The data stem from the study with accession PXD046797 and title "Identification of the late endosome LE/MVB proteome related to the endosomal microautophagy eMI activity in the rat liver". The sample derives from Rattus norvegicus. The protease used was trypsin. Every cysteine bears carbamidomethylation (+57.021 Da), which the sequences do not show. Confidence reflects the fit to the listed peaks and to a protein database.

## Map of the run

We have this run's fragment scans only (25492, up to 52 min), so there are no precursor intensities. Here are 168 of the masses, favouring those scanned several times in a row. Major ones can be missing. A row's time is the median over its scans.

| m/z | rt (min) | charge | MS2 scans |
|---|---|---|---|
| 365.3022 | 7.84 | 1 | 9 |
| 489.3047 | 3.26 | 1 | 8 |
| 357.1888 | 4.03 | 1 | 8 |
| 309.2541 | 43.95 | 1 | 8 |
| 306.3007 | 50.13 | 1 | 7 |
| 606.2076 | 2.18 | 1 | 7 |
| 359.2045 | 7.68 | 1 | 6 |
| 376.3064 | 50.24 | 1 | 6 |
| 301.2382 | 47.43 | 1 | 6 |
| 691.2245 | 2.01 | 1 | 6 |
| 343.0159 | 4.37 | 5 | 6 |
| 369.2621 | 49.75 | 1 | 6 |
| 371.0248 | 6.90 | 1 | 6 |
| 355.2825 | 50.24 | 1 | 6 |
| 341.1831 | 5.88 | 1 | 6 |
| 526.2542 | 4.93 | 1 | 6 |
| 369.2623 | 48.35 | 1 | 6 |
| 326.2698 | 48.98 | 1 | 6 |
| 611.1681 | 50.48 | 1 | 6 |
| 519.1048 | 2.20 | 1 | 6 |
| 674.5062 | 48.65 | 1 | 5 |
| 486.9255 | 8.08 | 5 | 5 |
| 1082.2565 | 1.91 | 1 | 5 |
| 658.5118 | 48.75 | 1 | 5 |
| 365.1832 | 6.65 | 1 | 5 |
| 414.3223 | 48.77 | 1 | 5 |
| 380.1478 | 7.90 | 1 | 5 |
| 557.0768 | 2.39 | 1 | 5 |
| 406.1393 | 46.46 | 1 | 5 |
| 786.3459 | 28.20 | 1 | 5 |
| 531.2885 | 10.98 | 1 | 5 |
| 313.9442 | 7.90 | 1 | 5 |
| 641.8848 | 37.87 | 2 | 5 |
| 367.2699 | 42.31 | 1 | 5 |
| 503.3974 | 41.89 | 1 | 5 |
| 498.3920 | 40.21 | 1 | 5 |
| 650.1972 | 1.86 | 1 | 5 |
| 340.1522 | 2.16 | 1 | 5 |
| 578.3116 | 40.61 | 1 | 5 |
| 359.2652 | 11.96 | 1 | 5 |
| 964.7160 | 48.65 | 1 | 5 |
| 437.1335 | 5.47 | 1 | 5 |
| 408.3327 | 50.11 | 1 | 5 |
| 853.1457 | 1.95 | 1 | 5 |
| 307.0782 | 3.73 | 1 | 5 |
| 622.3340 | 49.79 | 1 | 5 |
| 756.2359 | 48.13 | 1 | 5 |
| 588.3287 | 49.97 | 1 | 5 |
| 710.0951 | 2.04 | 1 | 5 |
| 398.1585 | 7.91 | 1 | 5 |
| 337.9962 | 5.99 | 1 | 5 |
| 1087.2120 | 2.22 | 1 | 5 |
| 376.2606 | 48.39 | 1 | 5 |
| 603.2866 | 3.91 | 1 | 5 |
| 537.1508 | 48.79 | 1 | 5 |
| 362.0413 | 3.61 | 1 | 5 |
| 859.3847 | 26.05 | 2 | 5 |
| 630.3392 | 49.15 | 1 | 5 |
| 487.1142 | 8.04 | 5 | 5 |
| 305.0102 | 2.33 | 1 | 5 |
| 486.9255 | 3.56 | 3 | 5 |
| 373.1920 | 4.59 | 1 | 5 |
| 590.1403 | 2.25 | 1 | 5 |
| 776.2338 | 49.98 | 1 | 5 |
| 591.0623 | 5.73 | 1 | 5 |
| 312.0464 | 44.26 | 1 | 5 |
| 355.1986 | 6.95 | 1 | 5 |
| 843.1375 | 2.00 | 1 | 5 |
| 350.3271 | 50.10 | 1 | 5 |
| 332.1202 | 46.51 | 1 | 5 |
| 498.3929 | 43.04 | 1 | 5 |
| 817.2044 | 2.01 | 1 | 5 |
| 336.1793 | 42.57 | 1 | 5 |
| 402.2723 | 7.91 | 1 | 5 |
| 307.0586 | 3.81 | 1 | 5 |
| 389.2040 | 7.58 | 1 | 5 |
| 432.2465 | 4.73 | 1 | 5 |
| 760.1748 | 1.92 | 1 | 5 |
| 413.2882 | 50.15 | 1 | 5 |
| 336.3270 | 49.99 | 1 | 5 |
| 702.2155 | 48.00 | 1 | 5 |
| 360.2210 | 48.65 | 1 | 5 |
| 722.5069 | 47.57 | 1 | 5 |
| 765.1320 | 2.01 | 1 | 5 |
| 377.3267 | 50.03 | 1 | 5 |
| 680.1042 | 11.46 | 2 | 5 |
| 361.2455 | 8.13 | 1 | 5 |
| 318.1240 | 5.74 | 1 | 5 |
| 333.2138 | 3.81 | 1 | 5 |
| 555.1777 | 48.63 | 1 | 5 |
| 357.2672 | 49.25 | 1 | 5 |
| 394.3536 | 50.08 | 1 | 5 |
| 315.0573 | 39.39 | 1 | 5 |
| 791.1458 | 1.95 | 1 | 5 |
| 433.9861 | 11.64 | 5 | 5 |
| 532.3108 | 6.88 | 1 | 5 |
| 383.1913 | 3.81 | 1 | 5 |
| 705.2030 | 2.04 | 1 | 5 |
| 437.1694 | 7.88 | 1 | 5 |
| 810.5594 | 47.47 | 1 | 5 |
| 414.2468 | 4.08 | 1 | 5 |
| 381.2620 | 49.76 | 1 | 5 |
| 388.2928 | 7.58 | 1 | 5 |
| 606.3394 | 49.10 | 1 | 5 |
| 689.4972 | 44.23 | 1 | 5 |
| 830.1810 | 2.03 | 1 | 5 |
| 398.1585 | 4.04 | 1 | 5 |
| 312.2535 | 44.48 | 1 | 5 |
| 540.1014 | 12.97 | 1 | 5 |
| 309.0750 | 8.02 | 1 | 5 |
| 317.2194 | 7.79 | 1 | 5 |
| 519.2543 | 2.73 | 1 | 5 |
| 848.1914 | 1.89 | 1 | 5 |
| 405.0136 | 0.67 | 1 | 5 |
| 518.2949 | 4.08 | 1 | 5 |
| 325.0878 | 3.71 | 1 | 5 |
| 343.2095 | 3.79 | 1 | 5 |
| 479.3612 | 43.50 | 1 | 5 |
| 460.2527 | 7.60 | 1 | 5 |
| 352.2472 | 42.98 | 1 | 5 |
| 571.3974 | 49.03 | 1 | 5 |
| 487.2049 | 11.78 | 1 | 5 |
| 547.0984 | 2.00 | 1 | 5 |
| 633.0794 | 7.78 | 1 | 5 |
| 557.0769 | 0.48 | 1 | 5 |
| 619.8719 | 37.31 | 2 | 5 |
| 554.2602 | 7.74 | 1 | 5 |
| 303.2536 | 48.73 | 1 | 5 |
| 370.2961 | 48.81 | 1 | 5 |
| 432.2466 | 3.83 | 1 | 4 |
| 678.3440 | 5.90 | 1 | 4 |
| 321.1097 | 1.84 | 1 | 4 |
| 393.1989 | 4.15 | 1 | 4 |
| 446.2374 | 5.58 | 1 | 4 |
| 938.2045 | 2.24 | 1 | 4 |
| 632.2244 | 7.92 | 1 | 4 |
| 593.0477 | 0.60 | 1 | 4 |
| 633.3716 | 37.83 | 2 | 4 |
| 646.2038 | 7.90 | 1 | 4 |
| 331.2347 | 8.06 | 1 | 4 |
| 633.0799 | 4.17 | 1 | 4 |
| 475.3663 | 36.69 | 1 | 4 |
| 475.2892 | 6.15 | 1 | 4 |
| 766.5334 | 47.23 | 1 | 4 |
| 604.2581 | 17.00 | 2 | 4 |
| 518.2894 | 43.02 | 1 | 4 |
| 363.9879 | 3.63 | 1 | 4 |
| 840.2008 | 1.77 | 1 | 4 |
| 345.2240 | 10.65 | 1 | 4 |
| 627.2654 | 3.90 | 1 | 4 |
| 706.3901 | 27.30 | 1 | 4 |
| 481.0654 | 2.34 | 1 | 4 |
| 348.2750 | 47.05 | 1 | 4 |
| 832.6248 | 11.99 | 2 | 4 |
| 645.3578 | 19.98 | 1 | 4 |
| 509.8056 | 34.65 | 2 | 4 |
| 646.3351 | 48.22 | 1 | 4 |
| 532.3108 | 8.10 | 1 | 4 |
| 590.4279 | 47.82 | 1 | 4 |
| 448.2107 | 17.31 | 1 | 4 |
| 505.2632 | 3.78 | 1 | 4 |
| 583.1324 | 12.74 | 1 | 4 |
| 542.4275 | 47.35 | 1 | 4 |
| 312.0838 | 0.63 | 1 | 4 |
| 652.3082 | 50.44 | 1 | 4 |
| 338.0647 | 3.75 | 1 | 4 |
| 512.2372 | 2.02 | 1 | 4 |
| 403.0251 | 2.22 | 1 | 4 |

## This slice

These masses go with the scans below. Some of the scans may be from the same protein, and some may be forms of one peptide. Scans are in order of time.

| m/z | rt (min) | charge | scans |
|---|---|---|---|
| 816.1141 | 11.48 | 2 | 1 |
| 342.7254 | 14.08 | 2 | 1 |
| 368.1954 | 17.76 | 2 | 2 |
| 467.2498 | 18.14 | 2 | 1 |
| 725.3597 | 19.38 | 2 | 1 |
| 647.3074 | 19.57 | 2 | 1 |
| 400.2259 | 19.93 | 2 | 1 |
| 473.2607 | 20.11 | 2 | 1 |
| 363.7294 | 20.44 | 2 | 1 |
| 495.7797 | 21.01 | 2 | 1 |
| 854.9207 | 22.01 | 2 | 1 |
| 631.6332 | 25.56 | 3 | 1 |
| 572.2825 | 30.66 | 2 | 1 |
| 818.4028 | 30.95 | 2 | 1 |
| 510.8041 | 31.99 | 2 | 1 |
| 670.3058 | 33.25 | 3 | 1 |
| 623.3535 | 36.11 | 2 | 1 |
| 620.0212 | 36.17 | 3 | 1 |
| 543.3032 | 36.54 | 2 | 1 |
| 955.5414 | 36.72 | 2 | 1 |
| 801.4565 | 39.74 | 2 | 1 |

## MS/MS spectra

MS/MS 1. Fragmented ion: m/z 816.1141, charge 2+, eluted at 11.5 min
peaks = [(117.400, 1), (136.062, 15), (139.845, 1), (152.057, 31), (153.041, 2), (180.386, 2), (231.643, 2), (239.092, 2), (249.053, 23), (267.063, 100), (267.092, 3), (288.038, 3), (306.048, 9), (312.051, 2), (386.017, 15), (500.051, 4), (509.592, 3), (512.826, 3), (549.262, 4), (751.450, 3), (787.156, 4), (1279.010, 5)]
Best match: no confident match

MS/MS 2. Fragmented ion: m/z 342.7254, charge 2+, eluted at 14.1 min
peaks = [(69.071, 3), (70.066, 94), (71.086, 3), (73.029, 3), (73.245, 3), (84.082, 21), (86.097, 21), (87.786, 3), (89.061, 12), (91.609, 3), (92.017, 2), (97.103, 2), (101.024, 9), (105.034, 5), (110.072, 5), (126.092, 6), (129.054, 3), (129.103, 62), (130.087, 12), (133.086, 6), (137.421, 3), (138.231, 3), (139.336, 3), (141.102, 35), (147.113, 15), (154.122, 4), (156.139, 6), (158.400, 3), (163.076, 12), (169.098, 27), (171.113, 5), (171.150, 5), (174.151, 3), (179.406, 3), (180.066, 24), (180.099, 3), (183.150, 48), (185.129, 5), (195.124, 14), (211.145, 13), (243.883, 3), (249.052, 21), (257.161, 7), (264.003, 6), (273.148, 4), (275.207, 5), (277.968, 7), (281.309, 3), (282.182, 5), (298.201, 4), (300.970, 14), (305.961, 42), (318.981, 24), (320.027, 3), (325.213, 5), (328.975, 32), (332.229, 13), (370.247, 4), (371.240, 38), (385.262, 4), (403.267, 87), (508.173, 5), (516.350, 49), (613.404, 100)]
Best match: APIAGKK
Est. probability: 99%
Peak assignments: 613.404 [y6] | 70.066 [P immonium] | 403.267 [y4] | 129.103 [y1-H2O] | 516.350 [y5] | 183.150 [int PI-CO] | 141.102 [a2] | 169.098 [b2] | 84.082 [K-NH3 immonium] | 86.097 [L/I immonium] | 147.113 [y1] | 211.145 [int PI] | 332.229 [y3] | 130.087 [y1-NH3] | 257.161 [int AGK] | 275.207 [y2] | 185.129 [int IA] | 282.182 [b3] | 370.247 [int IAGK]

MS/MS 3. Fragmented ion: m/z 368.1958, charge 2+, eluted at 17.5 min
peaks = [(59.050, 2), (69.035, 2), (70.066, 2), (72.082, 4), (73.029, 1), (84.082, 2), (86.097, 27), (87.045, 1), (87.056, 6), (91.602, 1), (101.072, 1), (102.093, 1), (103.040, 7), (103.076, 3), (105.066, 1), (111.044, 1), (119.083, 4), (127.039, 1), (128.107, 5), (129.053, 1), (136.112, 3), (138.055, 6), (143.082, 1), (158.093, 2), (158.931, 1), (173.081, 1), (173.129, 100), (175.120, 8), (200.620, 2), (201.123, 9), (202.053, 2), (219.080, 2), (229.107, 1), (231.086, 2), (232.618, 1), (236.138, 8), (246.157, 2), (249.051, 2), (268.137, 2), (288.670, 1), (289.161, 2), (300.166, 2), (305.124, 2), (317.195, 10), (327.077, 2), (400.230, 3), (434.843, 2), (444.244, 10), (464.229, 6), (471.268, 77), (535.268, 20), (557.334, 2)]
Best match: SIAM(ox)AAR
Est. probability: 98%
Peak assignments: 173.129 [a2] | 471.268 [y5-CH4SO] | 86.097 [L/I immonium] | 535.268 [y5] | 317.195 [y3] | 201.123 [b2] | 236.138 [y5-CH4SO^2] | 175.120 [y1] | 464.229 [y4] | 400.230 [y4-CH4SO] | 219.080 [int AM(ox)] | 268.137 [y5^2] | 300.166 [y3-NH3] | 200.620 [y4-CH4SO^2] | 158.093 [y1-NH3] | 246.157 [y2] | 232.618 [y4^2] | 143.082 [int AA]

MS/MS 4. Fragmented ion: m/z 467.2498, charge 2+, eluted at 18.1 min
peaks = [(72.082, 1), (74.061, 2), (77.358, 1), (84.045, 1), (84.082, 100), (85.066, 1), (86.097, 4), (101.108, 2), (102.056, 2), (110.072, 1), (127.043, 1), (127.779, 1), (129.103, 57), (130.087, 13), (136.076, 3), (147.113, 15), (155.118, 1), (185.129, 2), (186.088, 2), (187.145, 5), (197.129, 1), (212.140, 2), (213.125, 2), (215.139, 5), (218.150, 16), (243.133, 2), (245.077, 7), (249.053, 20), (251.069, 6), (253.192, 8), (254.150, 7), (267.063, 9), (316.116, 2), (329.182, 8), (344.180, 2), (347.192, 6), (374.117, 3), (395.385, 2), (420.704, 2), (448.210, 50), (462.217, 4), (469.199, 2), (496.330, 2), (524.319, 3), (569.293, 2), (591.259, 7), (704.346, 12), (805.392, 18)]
Best match: KTLEDEAK
Est. probability: 99%
Peak assignments: 84.082 [K-NH3 immonium] | 129.103 [y1-H2O] | 805.392 [y7] | 218.150 [y2] | 147.113 [y1] | 130.087 [y1-NH3] | 704.346 [y6] | 329.182 [y3-H2O] | 591.259 [y5] | 347.192 [y3] | 86.097 [L/I immonium] | 462.217 [y4] | 374.117 [int EDE] | 212.140 [b2-H2O] | 213.125 [b2-NH3] | 569.293 [b5-H2O] | 316.116 [int DEA] | 101.108 [a1] | 102.056 [E immonium] | 344.180 [int TLE] | 74.061 [T immonium] | 84.045 [E-H2O immonium]

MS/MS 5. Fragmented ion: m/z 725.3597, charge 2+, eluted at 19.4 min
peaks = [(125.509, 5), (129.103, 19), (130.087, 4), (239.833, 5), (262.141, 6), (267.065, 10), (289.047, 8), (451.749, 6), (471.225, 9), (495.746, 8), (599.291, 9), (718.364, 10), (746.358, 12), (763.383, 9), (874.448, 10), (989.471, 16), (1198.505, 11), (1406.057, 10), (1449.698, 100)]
Best match: RNAEQFKDQADK
Est. probability: 99%
Peak assignments: 1449.698 [precursor] | 129.103 [y1-H2O] | 989.471 [b8] | 746.358 [b6] | 718.364 [a6] | 874.448 [b7] | 599.291 [b5] | 471.225 [b4] | 262.141 [y2] | 130.087 [y1-NH3]

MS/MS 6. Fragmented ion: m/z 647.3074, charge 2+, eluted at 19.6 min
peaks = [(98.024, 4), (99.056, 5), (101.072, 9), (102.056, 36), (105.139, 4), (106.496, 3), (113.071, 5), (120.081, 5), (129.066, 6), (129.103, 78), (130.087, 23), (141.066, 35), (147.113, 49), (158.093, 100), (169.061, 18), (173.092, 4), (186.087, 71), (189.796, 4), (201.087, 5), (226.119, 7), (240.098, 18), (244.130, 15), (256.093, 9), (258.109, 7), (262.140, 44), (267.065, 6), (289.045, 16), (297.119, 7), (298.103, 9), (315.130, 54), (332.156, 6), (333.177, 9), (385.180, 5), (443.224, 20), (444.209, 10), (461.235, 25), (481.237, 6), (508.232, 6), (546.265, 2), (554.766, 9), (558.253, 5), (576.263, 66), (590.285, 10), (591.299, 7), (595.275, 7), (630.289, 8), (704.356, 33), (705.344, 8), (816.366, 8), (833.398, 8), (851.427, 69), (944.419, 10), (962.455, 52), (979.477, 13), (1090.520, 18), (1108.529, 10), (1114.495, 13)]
Best match: NAEQFKDQADK
Est. probability: 99%
Peak assignments: 158.093 [a2] | 129.103 [y1-H2O] | 186.087 [b2] | 851.427 [y7] | 576.263 [y5] | 315.130 [b3] | 962.455 [y8-NH3] | 147.113 [y1] | 262.140 [y2] | 102.056 [E immonium] | 704.356 [y6] | 461.235 [y4] | 130.087 [y1-NH3] | 443.224 [y4-H2O] | 240.098 [int EQ-H2O] | 1090.520 [y9-H2O] | 169.061 [b2-NH3] | 244.130 [y2-H2O] | 979.477 [y8] | 944.419 [b8-NH3] | 1108.529 [y9] | 590.285 [y10^2] | 444.209 [y4-NH3] | 333.177 [y3] | 554.766 [y9^2] | 101.072 [Q immonium] | 298.103 [b3-NH3] | 297.119 [b3-H2O] | 258.109 [int EQ] | 508.232 [b9-NH3^2] | 481.237 [y8-H2O^2] | 120.081 [F immonium] | 201.087 [int AE] | 558.253 [y5-H2O] | 173.092 [int AE-CO]

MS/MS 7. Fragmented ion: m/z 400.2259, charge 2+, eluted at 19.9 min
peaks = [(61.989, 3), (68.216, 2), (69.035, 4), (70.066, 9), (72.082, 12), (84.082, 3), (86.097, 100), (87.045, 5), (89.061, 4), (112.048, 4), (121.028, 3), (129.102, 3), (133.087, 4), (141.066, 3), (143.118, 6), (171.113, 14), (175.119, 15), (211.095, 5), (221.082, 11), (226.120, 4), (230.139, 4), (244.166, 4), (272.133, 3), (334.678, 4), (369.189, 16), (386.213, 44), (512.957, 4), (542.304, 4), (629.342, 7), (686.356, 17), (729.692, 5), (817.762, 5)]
Best match: LGSGVPNR
Est. probability: 99%
Peak assignments: 86.097 [L/I immonium] | 386.213 [y3] | 686.356 [y7] | 369.189 [y3-NH3] | 175.119 [y1] | 171.113 [b2] | 72.082 [V immonium] | 70.066 [P immonium] | 629.342 [y6] | 143.118 [a2] | 334.678 [y7-H2O^2] | 542.304 [y5] | 272.133 [y2-NH3]

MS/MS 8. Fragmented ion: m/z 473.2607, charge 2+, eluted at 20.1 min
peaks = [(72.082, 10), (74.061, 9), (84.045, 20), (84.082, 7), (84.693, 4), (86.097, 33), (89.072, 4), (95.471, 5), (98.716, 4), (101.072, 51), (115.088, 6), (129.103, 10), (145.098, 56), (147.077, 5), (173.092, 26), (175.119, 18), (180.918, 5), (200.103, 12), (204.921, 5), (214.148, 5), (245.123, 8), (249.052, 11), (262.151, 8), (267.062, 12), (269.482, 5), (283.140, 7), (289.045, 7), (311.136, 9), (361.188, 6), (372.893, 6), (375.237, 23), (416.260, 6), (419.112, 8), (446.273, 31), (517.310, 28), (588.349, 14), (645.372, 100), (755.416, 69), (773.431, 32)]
Best match: TAQGAAALSR
Est. probability: 99%
Peak assignments: 645.372 [y7] | 755.416 [y8-H2O] | 145.098 [a2] | 101.072 [Q immonium] | 86.097 [L/I immonium] | 773.431 [y8] | 446.273 [y4] | 517.310 [y5] | 173.092 [b2] | 375.237 [y3] | 84.045 [Q-NH3 immonium] | 175.119 [y1] | 588.349 [y6] | 200.103 [int AQ] | 74.061 [a1] | 262.151 [y2] | 245.123 [y2-NH3] | 283.140 [b3-H2O]

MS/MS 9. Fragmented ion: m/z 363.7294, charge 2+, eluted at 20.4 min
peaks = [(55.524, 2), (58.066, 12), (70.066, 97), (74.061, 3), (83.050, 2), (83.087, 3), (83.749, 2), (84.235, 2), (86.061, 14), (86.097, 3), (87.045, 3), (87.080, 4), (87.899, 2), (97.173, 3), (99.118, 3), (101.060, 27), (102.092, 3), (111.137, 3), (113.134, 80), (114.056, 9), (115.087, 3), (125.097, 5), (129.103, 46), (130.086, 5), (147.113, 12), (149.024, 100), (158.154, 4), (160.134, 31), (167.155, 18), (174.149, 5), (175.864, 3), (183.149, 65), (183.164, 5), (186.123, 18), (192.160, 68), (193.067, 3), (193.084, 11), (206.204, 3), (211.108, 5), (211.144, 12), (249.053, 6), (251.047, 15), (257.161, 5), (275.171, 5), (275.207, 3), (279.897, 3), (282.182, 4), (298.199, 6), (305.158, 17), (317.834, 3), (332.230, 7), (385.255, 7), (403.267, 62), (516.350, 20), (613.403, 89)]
Relative to scan 2, the neutral mass is about 42.01 Da heavier. Recurring here: scan 2's y1, y2, y3, y4, y5 and y6. Moved by the same mass: that scan's b2 to 211.108.
Best match: (ac)-APIAGKK
Est. probability: 99%
Peak assignments: 70.066 [P immonium] | 613.403 [y6] | 403.267 [y4] | 129.103 [y1-H2O] | 516.350 [y5] | 86.061 [a1] | 147.113 [y1] | 114.056 [b1] | 385.255 [y4-H2O] | 332.230 [y3] | 130.086 [y1-NH3] | 257.161 [int AGK] | 211.108 [b2] | 282.182 [int PIA] | 275.207 [y2] | 86.097 [L/I immonium]

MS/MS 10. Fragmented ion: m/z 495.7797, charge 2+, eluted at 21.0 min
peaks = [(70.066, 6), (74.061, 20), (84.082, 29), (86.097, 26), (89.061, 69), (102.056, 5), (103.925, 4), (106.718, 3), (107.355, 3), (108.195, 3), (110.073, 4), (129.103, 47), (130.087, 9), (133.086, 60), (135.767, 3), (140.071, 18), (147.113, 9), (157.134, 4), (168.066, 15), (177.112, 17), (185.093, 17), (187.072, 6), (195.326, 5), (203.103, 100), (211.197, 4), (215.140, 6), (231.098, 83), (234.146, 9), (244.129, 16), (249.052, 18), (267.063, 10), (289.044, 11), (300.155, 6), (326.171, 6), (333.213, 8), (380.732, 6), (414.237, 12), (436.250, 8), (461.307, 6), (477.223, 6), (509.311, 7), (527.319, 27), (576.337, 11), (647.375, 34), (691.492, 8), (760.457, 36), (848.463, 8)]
Best match: TELADKVSK
Est. probability: 99%
Peak assignments: 203.103 [a2] | 231.098 [b2] | 129.103 [y1-H2O] | 760.457 [y7] | 647.375 [y6] | 84.082 [K-NH3 immonium] | 86.097 [L/I immonium] | 74.061 [a1] | 244.129 [int DK] | 414.237 [int ADKV] | 576.337 [y5] | 130.087 [y1-NH3] | 234.146 [y2] | 147.113 [y1] | 333.213 [y3] | 436.250 [y8-H2O^2] | 461.307 [y4] | 380.732 [y7^2] | 326.171 [b3-H2O] | 300.155 [int LAD] | 187.072 [int AD] | 102.056 [E immonium]

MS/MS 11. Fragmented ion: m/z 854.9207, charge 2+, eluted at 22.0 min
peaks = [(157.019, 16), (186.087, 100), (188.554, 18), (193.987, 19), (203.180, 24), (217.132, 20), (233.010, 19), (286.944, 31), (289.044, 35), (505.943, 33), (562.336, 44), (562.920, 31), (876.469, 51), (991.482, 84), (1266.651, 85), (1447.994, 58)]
Compared with scan 6, the neutral mass is about 415.23 Da heavier. Recurring here: scan 6's b2. Shifted by that mass: that scan's y1 to 562.336 (y5 here), y4 to 876.469 (y8 here), y5 to 991.482 (y9 here), y7 to 1266.651 (y11 here).
Best match: NAEQFKDQADKASTR
Est. probability: 90%
Peak assignments: 186.087 [b2] | 1266.651 [y11] | 991.482 [y9] | 876.469 [y8] | 562.336 [y5]

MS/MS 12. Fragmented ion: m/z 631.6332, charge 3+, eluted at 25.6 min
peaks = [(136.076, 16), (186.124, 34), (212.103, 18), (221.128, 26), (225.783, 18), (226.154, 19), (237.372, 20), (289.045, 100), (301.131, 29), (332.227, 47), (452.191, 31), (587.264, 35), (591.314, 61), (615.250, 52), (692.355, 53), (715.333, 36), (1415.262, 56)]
Best match: VGQEHYPNEFTSGDGKK
Est. probability: 60%
Peak assignments: 591.314 [y6] | 692.355 [y7] | 332.227 [y3] | 452.191 [int GQEH] | 136.076 [Y immonium]

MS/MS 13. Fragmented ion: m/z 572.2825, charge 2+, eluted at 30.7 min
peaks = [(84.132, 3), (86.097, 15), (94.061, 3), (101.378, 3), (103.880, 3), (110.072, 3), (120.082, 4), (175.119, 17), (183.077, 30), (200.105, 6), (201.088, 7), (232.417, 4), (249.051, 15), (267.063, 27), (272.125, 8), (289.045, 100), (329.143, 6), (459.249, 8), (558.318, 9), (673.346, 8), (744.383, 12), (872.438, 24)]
Best match: (ac)-SAAGAADVFHR
Est. probability: 99%
Peak assignments: 183.077 [b2-H2O] | 872.438 [y8] | 175.119 [y1] | 744.383 [y6] | 558.318 [y4] | 272.125 [b3] | 673.346 [y5] | 459.249 [y3] | 201.088 [b2] | 200.105 [int AAG] | 329.143 [b4] | 120.082 [F immonium] | 110.072 [H immonium]

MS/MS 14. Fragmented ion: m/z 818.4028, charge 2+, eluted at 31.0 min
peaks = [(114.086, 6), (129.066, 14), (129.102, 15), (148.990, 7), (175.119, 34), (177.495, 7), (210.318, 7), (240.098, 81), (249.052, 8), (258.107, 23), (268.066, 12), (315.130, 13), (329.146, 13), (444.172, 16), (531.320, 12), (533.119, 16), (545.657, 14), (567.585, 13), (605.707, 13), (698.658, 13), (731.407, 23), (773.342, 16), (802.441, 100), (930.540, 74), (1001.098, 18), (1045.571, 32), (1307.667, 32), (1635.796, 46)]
Best match: (ac)-SQADFDKAAEEVKR
Est. probability: 99%
Peak assignments: 802.441 [y7] | 240.098 [b2-H2O] | 930.540 [y8] | 1635.796 [precursor] | 175.119 [y1] | 1307.667 [y11] | 1045.571 [y9] | 258.107 [b2] | 731.407 [y6] | 444.172 [b4] | 315.130 [int QAD] | 329.146 [b3] | 531.320 [y4]

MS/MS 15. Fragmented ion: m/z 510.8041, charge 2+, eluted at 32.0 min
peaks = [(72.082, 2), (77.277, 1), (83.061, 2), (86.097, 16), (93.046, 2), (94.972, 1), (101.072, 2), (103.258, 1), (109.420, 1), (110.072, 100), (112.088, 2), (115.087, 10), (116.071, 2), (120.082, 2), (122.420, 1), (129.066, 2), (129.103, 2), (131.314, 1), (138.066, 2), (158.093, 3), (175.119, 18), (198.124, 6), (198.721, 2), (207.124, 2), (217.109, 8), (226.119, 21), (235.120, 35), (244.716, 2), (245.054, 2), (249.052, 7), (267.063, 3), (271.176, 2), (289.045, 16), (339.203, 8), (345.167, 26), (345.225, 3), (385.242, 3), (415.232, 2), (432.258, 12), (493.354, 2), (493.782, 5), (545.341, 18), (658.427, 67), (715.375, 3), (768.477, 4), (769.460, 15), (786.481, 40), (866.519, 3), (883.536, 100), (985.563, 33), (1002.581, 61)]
Best match: HPQLLSGIR
Est. probability: 99%
Peak assignments: 883.536 [y8] | 110.072 [H immonium] | 658.427 [y6] | 786.481 [y7] | 235.120 [b2] | 345.167 [b3-H2O] | 226.119 [int PQ] | 545.341 [y5] | 175.119 [y1] | 86.097 [L/I immonium] | 769.460 [y7-NH3] | 432.258 [y4] | 339.203 [int PQL] | 217.109 [b2-H2O] | 198.124 [int PQ-CO] | 768.477 [y7-H2O] | 866.519 [y8-NH3] | 345.225 [y3] | 158.093 [y1-NH3] | 415.232 [y4-NH3] | 207.124 [a2] | 112.088 [R-NH3 immonium] | 101.072 [Q immonium] | 271.176 [y2-NH3]

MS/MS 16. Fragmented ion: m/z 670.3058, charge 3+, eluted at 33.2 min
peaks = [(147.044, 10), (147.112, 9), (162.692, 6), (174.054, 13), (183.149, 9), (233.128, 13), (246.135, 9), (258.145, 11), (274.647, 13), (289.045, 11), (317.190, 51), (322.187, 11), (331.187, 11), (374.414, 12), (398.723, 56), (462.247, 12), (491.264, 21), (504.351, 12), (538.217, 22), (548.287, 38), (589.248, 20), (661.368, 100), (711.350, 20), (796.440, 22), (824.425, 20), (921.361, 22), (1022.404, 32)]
Best match: unassigned

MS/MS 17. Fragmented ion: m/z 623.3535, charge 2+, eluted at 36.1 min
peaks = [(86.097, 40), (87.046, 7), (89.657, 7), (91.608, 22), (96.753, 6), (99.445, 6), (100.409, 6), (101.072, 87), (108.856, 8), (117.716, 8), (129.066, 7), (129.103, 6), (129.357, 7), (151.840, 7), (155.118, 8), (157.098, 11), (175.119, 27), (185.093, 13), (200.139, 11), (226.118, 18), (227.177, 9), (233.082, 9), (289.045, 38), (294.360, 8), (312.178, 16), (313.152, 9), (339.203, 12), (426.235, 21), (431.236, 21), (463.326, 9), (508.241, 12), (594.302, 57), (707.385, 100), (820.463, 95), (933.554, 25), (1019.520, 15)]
Best match: SPQLLIYAANR
Est. probability: 99%
Peak assignments: 707.385 [y6] | 820.463 [y7] | 101.072 [Q immonium] | 594.302 [y5] | 86.097 [L/I immonium] | 175.119 [y1] | 933.554 [y8] | 426.235 [b4] | 431.236 [y4] | 226.118 [int PQ] | 185.093 [b2] | 339.203 [int PQL] | 157.098 [a2] | 313.152 [b3] | 227.177 [int LL]

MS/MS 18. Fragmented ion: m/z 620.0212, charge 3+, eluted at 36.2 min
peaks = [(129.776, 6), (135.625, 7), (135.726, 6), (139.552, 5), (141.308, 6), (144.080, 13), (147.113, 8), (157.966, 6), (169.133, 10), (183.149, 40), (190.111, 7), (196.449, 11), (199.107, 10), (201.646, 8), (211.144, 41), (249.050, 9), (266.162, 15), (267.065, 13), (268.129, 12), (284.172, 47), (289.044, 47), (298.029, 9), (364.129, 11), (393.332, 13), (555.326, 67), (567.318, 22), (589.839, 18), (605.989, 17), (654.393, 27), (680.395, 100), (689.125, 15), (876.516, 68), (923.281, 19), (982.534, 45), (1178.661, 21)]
Best match: IPLPTSAPVAEQVSALHK
Est. probability: 90%
Peak assignments: 680.395 [b7] | 876.516 [b9] | 555.326 [y5] | 284.172 [y2] | 982.534 [y9] | 211.144 [b2] | 183.149 [a2] | 654.393 [y6] | 1178.661 [y11] | 266.162 [y2-H2O] | 199.107 [int PT] | 147.113 [y1]

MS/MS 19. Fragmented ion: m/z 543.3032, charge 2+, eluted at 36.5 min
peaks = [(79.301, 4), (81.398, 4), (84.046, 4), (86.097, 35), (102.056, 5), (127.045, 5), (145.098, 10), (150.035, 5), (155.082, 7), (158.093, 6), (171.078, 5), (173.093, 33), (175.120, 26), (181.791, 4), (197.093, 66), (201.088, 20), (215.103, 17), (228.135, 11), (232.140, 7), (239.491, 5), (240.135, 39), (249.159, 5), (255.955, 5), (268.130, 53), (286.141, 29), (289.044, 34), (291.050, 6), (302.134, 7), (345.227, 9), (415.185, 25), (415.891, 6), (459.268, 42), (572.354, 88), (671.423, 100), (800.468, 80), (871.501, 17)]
Best match: (ac)-ATAEVLNIGR
Est. probability: 99%
Peak assignments: 671.423 [y6] | 572.354 [y5] | 800.468 [y7] | 197.093 [b2-H2O] | 268.130 [b3-H2O] | 459.268 [y4] | 86.097 [L/I immonium] | 173.093 [int TA] | 286.141 [b3] | 175.120 [y1] | 415.185 [b4] | 201.088 [int AE] | 871.501 [y8] | 215.103 [b2] | 228.135 [int LN] | 145.098 [int TA-CO] | 345.227 [y3] | 302.134 [int TAE] | 232.140 [y2] | 155.082 [int TA-H2O] | 158.093 [y1-NH3] | 102.056 [E immonium] | 84.046 [E-H2O immonium]

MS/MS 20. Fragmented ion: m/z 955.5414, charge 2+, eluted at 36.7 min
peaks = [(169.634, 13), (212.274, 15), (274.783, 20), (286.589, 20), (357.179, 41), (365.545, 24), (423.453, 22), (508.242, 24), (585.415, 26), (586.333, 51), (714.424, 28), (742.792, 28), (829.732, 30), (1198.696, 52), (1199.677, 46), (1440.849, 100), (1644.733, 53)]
Best match: EVQILETGGGLVKPGGSLR
Est. probability: 60%
Peak assignments: 1198.696 [y13] | 586.333 [y6] | 357.179 [b3] | 714.424 [y7]

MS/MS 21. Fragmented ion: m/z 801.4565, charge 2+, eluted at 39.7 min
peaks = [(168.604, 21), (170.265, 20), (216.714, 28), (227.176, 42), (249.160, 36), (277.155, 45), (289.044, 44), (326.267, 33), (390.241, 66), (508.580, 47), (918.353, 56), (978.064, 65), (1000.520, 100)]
Best match: LIYLVSNLGSGVPNR
Est. probability: 60%
Peak assignments: 1000.520 [y10] | 390.241 [b3] | 227.176 [b2]

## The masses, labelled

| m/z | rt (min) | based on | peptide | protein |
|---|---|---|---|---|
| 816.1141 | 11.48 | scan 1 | no label | - |
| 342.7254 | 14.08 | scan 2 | APIAGKK | Bhmt |
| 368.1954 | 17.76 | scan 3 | SIAM(ox)AAR | Myh9 |
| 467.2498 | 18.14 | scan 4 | KTLEDEAK | Myh9 |
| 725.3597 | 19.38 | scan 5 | RNAEQFKDQADK | Myh9 |
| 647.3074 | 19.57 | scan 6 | NAEQFKDQADK | Myh9 |
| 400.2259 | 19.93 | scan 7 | LGSGVPNR | Ig-like domain-containing protein (A0ABK0M6E7) |
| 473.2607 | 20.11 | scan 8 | TAQGAAALSR | Galk1 |
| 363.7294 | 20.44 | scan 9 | (ac)-APIAGKK | Bhmt |
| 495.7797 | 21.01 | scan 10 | TELADKVSK | Myh9 |
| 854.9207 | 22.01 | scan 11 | NAEQFKDQADKASTR | Myh9 |
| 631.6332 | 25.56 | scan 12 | VGQEHYPNEFTSGDGKK (uncertain) | Upb1, if the peptide is right |
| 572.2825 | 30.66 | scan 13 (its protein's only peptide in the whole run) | (ac)-SAAGAADVFHR | Cpped1 (rests on one peptide) |
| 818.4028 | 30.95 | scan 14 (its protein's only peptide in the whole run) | (ac)-SQADFDKAAEEVKR | Dbi (rests on one peptide) |
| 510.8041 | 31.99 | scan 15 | HPQLLSGIR | Ahcy |
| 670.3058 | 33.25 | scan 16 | no label | - |
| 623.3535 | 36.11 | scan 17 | SPQLLIYAANR | a variant or close relative of LOC500183 protein (Q4KM66) |
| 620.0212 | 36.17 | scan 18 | IPLPTSAPVAEQVSALHK | Upb1 |
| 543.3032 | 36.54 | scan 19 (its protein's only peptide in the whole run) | (ac)-ATAEVLNIGR | Paics (rests on one peptide) |
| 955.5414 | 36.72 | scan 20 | EVQILETGGGLVKPGGSLR (uncertain) | Ighg, if the peptide is right |
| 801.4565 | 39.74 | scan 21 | LIYLVSNLGSGVPNR (uncertain) | Ig-like domain-containing protein (A0ABK0M6E7), if the peptide is right |

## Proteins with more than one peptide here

- Scans 3, 4, 5, 6, 10 and 11: 6 peptides of Myosin-9 (Myh9, Q62812). These scans cover residues 1174-1181, 1269-1277, 1607-1613 and 1857-1872 of its 1961 residues.